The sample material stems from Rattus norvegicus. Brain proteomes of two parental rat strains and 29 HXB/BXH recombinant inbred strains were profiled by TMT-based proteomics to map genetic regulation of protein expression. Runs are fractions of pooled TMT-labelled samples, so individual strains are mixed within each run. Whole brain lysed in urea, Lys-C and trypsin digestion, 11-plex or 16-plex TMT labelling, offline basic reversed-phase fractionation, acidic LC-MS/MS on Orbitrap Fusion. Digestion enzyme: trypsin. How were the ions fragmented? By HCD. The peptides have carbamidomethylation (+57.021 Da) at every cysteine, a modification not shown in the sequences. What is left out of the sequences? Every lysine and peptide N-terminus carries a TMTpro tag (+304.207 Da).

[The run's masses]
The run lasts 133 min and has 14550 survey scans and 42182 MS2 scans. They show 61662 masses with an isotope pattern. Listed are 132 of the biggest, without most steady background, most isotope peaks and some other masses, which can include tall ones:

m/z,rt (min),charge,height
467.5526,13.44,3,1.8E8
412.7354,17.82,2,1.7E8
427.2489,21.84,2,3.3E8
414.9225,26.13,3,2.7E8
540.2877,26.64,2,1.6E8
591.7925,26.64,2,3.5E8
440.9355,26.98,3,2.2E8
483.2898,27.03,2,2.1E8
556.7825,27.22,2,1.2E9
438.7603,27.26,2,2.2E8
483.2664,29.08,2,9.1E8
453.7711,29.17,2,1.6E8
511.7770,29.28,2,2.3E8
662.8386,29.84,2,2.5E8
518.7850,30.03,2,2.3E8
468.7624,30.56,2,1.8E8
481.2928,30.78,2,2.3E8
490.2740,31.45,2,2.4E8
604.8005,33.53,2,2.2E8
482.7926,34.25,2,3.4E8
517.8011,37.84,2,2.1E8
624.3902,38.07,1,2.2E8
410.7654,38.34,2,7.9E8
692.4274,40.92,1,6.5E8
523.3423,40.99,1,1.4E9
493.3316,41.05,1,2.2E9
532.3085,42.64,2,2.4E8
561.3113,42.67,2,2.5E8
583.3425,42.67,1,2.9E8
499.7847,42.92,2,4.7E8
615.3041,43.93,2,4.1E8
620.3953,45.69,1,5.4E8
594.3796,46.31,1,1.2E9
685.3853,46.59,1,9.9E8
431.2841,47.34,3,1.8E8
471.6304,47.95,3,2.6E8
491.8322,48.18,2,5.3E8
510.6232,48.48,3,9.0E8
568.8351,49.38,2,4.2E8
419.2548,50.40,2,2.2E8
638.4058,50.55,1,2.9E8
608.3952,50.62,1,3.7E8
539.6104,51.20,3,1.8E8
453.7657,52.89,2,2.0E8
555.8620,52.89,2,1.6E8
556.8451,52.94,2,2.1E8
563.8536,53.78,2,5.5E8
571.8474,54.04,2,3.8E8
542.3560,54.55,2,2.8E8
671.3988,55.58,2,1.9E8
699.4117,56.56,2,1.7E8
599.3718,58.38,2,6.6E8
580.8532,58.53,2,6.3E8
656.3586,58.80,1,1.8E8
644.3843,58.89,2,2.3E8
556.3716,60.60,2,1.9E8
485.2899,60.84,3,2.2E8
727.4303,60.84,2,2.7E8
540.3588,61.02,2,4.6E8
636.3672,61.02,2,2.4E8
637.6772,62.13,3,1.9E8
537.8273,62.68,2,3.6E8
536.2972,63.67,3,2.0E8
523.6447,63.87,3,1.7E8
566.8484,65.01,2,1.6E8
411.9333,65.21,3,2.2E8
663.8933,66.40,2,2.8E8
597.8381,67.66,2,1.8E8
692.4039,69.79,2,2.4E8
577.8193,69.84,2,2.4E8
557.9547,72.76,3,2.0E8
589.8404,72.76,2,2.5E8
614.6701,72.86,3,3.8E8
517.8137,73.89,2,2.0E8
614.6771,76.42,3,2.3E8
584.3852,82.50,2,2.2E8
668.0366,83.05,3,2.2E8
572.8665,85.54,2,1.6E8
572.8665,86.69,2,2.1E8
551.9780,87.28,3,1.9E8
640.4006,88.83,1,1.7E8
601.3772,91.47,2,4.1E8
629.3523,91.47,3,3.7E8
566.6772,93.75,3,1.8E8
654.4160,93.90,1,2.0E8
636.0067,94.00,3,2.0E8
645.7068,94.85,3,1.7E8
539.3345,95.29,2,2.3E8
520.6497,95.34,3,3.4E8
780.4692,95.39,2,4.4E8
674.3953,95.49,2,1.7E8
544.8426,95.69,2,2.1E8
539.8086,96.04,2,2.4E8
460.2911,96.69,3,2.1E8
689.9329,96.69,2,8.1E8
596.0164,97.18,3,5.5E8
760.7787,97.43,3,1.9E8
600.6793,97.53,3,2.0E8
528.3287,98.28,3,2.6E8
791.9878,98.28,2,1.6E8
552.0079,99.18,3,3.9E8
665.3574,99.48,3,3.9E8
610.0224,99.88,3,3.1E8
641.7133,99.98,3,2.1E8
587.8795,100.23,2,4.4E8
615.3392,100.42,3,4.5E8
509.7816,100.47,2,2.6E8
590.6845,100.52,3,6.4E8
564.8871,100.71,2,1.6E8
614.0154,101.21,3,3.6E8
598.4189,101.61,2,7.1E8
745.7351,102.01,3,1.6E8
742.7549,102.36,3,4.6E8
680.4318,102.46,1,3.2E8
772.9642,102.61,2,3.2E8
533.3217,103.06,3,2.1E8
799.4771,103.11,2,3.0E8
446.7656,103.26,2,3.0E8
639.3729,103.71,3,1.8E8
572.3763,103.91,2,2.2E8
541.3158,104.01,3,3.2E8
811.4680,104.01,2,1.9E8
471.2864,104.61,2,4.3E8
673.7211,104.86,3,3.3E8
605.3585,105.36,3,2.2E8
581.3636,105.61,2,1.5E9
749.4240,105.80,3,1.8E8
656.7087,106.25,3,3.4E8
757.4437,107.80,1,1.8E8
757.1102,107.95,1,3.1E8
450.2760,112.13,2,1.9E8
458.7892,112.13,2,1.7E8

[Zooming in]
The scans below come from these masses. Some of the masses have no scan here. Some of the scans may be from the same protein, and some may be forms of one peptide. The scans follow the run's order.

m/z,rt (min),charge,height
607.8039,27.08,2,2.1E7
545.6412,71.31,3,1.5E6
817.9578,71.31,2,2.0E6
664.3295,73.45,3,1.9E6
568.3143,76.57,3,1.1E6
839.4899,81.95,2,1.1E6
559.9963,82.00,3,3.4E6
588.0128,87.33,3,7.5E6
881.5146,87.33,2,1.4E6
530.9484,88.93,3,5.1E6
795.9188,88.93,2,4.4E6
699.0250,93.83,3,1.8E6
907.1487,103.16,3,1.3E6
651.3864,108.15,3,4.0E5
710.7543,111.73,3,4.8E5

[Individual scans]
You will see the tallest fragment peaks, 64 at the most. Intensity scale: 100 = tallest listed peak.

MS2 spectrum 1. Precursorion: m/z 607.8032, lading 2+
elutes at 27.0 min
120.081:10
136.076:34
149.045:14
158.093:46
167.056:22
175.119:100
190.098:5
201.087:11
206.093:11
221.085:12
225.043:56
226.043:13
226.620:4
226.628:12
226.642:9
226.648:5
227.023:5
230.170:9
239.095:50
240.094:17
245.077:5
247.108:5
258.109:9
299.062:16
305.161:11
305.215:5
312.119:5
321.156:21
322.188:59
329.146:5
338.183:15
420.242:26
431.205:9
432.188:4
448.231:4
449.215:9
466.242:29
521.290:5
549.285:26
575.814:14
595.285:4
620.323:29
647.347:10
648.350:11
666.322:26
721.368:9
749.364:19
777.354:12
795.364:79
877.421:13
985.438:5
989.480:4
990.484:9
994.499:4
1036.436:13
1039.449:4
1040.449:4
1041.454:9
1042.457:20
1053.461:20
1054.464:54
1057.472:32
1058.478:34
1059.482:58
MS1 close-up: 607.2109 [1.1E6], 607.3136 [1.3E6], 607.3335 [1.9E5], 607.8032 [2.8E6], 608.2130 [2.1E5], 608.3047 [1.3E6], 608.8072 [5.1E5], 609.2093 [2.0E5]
Top hit: DEAEQYR
Assignment confidence: secure, 99%
Assignments: 136.076 = imm(Y) | 158.093 = y1-17 | 175.119 = y1 | 201.087 = internal-EA | 258.109 = internal-EQ | 305.215 = intact tag | 321.156 = y2-17 | 329.146 = internal-AEQ | 338.183 = y2 | 420.242 = b1 | 448.231 = y3-18 | 449.215 = y3-17 | 466.242 = y3 | 521.290 = a2 | 549.285 = b2 | 595.285 = y4 | 620.323 = b3 | 666.322 = y5 | 721.368 = a4 | 749.364 = b4 | 777.354 = y6-18 | 795.364 = y6 | 877.421 = b5

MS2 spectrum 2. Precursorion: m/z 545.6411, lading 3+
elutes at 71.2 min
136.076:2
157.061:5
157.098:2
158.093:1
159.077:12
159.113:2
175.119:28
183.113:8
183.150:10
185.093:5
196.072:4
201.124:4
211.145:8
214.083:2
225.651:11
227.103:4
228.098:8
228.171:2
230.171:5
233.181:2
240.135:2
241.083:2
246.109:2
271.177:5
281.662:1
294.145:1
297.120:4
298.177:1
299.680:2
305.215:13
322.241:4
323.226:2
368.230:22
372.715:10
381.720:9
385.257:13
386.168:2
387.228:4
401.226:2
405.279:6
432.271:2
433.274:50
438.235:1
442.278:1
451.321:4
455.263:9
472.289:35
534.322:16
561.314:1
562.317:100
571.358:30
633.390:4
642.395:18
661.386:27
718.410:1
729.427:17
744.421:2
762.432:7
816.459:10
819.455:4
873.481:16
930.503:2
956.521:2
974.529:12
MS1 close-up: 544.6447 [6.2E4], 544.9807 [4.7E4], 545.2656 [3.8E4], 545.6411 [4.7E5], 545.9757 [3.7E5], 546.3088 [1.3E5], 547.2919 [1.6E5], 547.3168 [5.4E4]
Top hit: QEVTGSSAVSPIR
Assignment confidence: secure, 99%
Assignments: 157.098 = internal-SP-28 | 158.093 = y1-17 | 159.077 = internal-TG | 175.119 = y1 | 183.113 = internal-VT-18 | 183.150 = internal-PI-28 | 185.093 = internal-SP | 201.124 = internal-VT | 211.145 = internal-PI | 228.098 = internal-TGS-18 | 246.109 = internal-TGS | 271.177 = y2-17 | 298.177 = internal-SPI | 305.215 = intact tag | 368.230 = y3-17 | 385.257 = y3 | 405.279 = a1 | 433.274 = b1 | 455.263 = y4-17 | 472.289 = y4 | 534.322 = a2 | 562.317 = b2 | 571.358 = y5 | 633.390 = a3 | 642.395 = y6 | 661.386 = b3 | 729.427 = y7 | 744.421 = b4-18 | 762.432 = b4 | 816.459 = y8 | 819.455 = b5 | 873.481 = y9 | 956.521 = y10-18 | 974.529 = y10

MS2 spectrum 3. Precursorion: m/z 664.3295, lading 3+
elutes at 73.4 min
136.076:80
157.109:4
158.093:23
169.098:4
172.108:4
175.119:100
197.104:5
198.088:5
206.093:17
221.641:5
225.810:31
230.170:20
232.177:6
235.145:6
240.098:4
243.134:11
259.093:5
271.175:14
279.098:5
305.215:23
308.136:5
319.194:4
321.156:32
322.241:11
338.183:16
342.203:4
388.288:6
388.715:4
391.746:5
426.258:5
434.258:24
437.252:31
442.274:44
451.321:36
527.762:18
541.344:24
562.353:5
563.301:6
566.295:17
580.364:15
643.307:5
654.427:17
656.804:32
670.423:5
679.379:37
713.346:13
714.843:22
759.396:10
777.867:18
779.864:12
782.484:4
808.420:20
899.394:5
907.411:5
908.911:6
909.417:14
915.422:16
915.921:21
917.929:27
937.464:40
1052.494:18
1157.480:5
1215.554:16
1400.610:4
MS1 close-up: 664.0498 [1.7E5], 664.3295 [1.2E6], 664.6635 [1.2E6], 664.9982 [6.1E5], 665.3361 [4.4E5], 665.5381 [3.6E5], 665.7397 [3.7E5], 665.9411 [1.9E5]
Top hit: EEGRYDEEIEVYR
Assignment confidence: secure, 99%
Assignments: 136.076 = imm(Y) | 157.109 = y1-18 | 158.093 = y1-17 | 175.119 = y1 | 243.134 = internal-EI | 259.093 = internal-EE | 279.098 = internal-YD | 305.215 = intact tag | 321.156 = y2-17 | 338.183 = y2 | 342.203 = internal-IEV | 388.715 = b4^2+ | 434.258 = b1 | 437.252 = y3 | 527.762 = b6^2+ | 563.301 = b2 | 566.295 = y4 | 656.804 = b8^2+ | 679.379 = y5 | 713.346 = b9^2+ | 714.843 = y11^2+ | 759.396 = b4-17 | 777.867 = b10^2+ | 808.420 = y6 | 937.464 = y7 | 1052.494 = y8 | 1215.554 = y9

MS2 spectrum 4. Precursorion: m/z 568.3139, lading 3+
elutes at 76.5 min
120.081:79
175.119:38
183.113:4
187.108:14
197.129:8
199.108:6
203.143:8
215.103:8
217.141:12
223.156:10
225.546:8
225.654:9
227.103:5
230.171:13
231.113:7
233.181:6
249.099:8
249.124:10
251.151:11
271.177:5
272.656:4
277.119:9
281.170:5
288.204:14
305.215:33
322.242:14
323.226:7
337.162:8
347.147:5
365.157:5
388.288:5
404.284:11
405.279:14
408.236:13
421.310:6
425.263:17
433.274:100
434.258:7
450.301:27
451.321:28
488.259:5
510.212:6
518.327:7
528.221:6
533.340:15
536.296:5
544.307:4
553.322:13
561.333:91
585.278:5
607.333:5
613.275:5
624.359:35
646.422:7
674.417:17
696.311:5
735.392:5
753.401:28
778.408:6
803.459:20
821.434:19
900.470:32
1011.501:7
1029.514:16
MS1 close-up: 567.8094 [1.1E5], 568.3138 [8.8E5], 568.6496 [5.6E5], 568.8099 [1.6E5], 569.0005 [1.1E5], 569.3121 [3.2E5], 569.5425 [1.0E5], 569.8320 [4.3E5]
Top hit: QQLEFEAQHIR
Assignment confidence: secure, 99%
Assignments: 120.081 = imm(F) | 175.119 = y1 | 223.156 = internal-HI-28 | 249.124 = internal-EF-28 | 251.151 = internal-HI | 271.177 = y2-17 | 277.119 = internal-EF | 288.204 = y2 | 305.215 = intact tag | 337.162 = internal-AQH | 405.279 = a1 | 408.236 = y3-17 | 425.263 = y3 | 433.274 = b1 | 533.340 = a2 | 536.296 = y4-17 | 544.307 = b2-17 | 553.322 = y4 | 561.333 = b2 | 607.333 = y5-17 | 624.359 = y5 | 646.422 = a3 | 674.417 = b3 | 735.392 = y6-18 | 753.401 = y6 | 803.459 = b4 | 900.470 = y7 | 1011.501 = y8-18 | 1029.514 = y8

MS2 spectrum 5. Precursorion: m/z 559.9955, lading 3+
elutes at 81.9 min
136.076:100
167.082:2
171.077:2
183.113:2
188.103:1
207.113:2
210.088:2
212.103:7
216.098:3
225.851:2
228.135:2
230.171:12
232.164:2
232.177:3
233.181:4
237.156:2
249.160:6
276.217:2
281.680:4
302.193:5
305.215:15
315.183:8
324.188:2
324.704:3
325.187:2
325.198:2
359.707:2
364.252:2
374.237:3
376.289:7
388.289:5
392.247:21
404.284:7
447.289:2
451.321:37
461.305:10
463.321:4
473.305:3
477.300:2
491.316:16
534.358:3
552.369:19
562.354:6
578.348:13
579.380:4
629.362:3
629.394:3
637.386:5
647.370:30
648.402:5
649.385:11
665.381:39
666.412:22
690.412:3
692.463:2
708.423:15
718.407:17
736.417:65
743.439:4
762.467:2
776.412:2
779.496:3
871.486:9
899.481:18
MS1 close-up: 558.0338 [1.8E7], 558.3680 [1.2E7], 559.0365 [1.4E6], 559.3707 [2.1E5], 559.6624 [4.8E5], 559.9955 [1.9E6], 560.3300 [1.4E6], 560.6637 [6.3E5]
Top hit: SVSSAYINTK
Assignment confidence: secure, 99%
Assignments: 136.076 = imm(Y) | 188.103 = internal-NT-28 | 216.098 = internal-NT | 228.135 = internal-IN | 305.215 = intact tag | 324.704 = y3-18^2+ | 325.198 = y3-17^2+ | 364.252 = a1 | 392.247 = b1 | 451.321 = y1 | 463.321 = a2 | 473.305 = b2-18 | 491.316 = b2 | 534.358 = y2-18 | 552.369 = y2 | 578.348 = b3 | 637.386 = a4 | 647.370 = b4-18 | 648.402 = y3-18 | 649.385 = y3-17 | 665.381 = b4 | 666.412 = y3 | 708.423 = a5 | 718.407 = b5-18 | 736.417 = b5 | 762.467 = y4-17 | 779.496 = y4 | 871.486 = a6 | 899.481 = b6

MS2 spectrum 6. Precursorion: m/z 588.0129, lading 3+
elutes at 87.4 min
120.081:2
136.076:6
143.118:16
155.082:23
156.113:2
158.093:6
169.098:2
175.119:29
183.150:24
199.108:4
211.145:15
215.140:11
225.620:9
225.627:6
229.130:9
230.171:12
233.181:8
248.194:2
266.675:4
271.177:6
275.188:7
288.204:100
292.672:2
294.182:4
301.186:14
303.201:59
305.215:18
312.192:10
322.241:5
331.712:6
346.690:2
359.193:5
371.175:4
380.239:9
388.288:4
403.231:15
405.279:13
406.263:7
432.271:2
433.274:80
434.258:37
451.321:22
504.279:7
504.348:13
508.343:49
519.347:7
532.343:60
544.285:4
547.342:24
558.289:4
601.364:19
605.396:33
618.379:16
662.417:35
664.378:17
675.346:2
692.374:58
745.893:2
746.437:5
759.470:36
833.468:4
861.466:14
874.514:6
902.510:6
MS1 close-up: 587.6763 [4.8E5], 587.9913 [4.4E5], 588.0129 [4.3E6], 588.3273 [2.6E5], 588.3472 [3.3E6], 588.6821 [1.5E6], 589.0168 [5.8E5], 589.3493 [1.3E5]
Top hit: QVCPLTPGPGK
Assignment confidence: secure, 99%
Assignments: 155.082 = internal-PG | 183.150 = internal-PL-28 | 199.108 = internal-TP | 211.145 = internal-PL | 215.140 = internal-LT | 294.182 = internal-PLT-18 | 303.201 = y3^2+ | 305.215 = intact tag | 312.192 = internal-PLT | 331.712 = y4^2+ | 371.175 = internal-CPL | 380.239 = y5^2+ | 405.279 = a1 | 433.274 = b1 | 451.321 = y1 | 504.348 = a2 | 508.343 = y2 | 532.343 = b2 | 605.396 = y3 | 662.417 = y4 | 664.378 = a3 | 675.346 = b3-17 | 692.374 = b3 | 759.470 = y5 | 874.514 = a5 | 902.510 = b5

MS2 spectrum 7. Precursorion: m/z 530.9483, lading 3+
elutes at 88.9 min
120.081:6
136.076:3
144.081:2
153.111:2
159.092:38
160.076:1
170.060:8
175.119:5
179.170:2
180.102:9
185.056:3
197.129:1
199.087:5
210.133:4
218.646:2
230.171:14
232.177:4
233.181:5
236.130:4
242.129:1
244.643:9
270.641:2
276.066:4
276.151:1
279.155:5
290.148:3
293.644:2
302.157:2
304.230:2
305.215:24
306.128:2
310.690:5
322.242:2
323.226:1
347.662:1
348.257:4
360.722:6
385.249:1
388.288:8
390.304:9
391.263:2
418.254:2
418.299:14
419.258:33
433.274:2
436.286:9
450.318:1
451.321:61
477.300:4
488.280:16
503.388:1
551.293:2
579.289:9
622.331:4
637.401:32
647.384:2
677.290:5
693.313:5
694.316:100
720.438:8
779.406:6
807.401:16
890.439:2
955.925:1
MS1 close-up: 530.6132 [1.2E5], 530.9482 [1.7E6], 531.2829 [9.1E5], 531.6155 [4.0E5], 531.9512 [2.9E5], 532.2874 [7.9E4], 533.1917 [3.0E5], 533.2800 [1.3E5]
Top hit: NCDLM(+15.99)WK
Assignment confidence: secure, 99%
Assignments: 159.092 = imm(W) | 276.066 = internal-CD | 305.215 = intact tag | 310.690 = y2-17^2+ | 391.263 = a1 | 419.258 = b1 | 451.321 = y1 | 551.293 = a2 | 579.289 = b2 | 637.401 = y2 | 677.290 = b3-17 | 694.316 = b3 | 720.438 = y3-64 | 779.406 = a4 | 807.401 = b4 | 890.439 = b5-64

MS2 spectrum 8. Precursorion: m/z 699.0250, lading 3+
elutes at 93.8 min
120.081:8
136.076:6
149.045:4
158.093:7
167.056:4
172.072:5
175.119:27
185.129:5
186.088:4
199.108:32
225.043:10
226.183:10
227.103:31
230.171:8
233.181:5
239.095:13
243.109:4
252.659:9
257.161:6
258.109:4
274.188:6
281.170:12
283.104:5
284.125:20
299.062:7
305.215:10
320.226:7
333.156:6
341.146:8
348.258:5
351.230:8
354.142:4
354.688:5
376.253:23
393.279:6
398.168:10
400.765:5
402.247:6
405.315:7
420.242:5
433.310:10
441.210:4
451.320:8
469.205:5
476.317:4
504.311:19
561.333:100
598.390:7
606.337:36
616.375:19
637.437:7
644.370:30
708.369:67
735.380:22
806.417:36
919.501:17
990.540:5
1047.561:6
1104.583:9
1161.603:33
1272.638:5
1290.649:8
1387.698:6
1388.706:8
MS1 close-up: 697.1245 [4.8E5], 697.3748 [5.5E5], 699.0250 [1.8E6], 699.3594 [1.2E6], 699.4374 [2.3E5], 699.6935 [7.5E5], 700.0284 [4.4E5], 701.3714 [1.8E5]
Top hit: AQGM(+15.99)PEGGGALAEGFQVR
Assignment confidence: secure, 99%
Assignments: 120.081 = imm(F) | 158.093 = y1-17 | 172.072 = internal-GGG | 175.119 = y1 | 185.129 = internal-AL | 186.088 = internal-QG | 199.108 = internal-PE-28 | 227.103 = internal-PE | 243.109 = internal-GGGA | 257.161 = y2-17 | 258.109 = internal-AEG | 274.188 = y2 | 284.125 = internal-PEG | 305.215 = intact tag | 333.156 = internal-GFQ | 341.146 = internal-PEGG | 348.258 = a1 | 376.253 = b1 | 398.168 = internal-PEGGG | 402.247 = y3 | 469.205 = internal-PEGGGA | 476.317 = a2 | 504.311 = b2 | 561.333 = b3 | 606.337 = y5 | 644.370 = b4-64 | 708.369 = b4 | 735.380 = y6 | 806.417 = y7 | 919.501 = y8 | 990.540 = y9 | 1047.561 = y10 | 1104.583 = y11 | 1161.603 = y12 | 1290.649 = y13 | 1387.698 = y14 | 1388.706 = y14 M+1

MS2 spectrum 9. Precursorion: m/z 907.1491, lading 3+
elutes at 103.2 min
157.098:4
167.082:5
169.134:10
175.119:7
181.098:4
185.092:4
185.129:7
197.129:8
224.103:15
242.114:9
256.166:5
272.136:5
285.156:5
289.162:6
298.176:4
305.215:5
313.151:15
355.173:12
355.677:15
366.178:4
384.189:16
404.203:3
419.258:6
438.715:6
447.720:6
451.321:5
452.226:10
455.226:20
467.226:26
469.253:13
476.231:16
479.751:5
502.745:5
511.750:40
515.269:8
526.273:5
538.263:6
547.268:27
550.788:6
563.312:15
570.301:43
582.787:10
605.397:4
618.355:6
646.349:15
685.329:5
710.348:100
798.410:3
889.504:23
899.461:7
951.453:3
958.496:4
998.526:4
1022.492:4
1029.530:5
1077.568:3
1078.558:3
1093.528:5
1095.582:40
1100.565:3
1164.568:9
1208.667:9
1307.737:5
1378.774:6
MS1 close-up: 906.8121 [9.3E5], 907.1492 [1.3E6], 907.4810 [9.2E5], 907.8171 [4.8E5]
Top hit: NSGM(+15.99)PSGAAAIAVLPVTLDTPM(+15.99)NR
Assignment confidence: probable, 90%
Assignments: 175.119 = y1 | 224.103 = internal-PSG-18 | 242.114 = internal-PSG | 256.166 = internal-AAI | 272.136 = y2-17 | 289.162 = y2 | 298.176 = internal-PVT | 305.215 = intact tag | 313.151 = internal-PSGA | 384.189 = internal-PSGAA | 419.258 = b1 | 455.226 = internal-PSGAAA | 469.253 = y4-64 | 563.312 = b3 | 570.301 = y5-64 | 646.349 = b4-64 | 685.329 = y6-64 | 710.348 = b4 | 798.410 = y7-64 | 899.461 = y8-64 | 951.453 = b7 | 958.496 = b8-64 | 998.526 = y9-64 | 1022.492 = b8 | 1029.530 = b9-64 | 1093.528 = b9 | 1095.582 = y10-64 | 1100.565 = b10-64 | 1164.568 = b10 | 1208.667 = y11-64 | 1307.737 = y12-64 | 1378.774 = y13-64

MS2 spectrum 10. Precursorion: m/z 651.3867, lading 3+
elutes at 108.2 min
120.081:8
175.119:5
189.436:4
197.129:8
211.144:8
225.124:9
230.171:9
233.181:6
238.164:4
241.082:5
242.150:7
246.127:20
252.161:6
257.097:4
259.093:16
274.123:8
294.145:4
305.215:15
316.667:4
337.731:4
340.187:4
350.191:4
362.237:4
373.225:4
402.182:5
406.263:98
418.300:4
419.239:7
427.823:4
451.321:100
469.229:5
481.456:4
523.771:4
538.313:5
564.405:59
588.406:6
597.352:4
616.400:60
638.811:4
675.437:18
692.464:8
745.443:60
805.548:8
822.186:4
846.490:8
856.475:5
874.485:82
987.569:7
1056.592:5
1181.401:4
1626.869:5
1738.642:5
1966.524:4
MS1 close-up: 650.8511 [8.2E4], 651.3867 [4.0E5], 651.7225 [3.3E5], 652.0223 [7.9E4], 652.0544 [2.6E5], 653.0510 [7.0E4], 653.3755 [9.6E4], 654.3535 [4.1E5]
Top hit: TPLEELCLQIK
Assignment confidence: secure, 99%
Assignments: 211.144 = internal-PL | 241.082 = internal-EE-18 | 242.150 = internal-LQ | 246.127 = internal-LC-28 | 259.093 = internal-EE | 274.123 = internal-LC | 305.215 = intact tag | 340.187 = internal-PLE | 402.182 = internal-CLQ | 406.263 = b1 | 451.321 = y1 | 469.229 = internal-PLEE | 564.405 = y2 | 588.406 = a3 | 616.400 = b3 | 675.437 = y3-17 | 692.464 = y3 | 745.443 = b4 | 805.548 = y4 | 846.490 = a5 | 856.475 = b5-18 | 874.485 = b5 | 987.569 = b6

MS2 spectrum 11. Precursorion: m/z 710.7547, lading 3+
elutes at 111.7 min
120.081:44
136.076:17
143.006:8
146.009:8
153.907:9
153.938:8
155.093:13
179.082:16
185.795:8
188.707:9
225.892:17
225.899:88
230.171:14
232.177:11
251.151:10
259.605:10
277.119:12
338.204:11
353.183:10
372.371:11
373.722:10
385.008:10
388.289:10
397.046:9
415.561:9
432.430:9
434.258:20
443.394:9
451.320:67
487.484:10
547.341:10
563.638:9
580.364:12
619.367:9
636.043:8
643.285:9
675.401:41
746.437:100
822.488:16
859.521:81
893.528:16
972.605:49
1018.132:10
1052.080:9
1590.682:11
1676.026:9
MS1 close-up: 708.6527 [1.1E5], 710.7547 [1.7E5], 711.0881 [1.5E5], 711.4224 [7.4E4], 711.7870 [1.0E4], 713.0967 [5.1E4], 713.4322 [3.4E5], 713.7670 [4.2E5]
Top hit: ELQALLHQAIEEK
Assignment confidence: secure, 99%
Assignments: 251.151 = internal-LH | 434.258 = b1 | 451.320 = y1 | 547.341 = b2 | 580.364 = y2 | 619.367 = b8^2+ | 675.401 = b3 | 746.437 = b4 | 822.488 = y4 | 859.521 = b5 | 893.528 = y5 | 972.605 = b6

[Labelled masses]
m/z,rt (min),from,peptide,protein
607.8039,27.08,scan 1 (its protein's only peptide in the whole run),DEAEQYR,Sf3b1 (rests on one peptide)
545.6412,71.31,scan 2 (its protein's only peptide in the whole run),QEVTGSSAVSPIR,Cnksr2 (rests on one peptide)
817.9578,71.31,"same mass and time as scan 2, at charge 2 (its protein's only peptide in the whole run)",QEVTGSSAVSPIR,Cnksr2 (rests on one peptide)
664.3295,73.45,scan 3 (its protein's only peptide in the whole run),EEGRYDEEIEVYR,Tmem201 (rests on one peptide)
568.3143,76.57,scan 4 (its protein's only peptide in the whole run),QQLEFEAQHIR,Apc2 (rests on one peptide)
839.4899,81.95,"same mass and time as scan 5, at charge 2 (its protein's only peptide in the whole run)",SVSSAYINTK,Hrg (rests on one peptide)
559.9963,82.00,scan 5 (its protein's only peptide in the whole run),SVSSAYINTK,Hrg (rests on one peptide)
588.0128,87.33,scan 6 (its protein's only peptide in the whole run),QVCPLTPGPGK,C2cd2l (rests on one peptide)
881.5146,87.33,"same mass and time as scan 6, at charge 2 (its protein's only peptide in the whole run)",QVCPLTPGPGK,C2cd2l (rests on one peptide)
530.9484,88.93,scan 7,NCDLM(+15.99)WK,Qdpr
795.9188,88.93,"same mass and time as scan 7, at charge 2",NCDLM(+15.99)WK,Qdpr
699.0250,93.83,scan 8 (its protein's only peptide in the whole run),AQGM(+15.99)PEGGGALAEGFQVR,Mfn2 (rests on one peptide)
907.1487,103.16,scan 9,NSGM(+15.99)PSGAAAIAVLPVTLDTPM(+15.99)NR,Qdpr
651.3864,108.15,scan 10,TPLEELCLQIK,Dhx36
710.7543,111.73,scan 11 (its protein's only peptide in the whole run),ELQALLHQAIEEK,Map3k5 (rests on one peptide)

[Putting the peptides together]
- Scans 7 and 9: 2 peptides of Dihydropteridine reductase (Qdpr, P11348). These scans cover residues 100-106 and 165-188 of its 241 residues.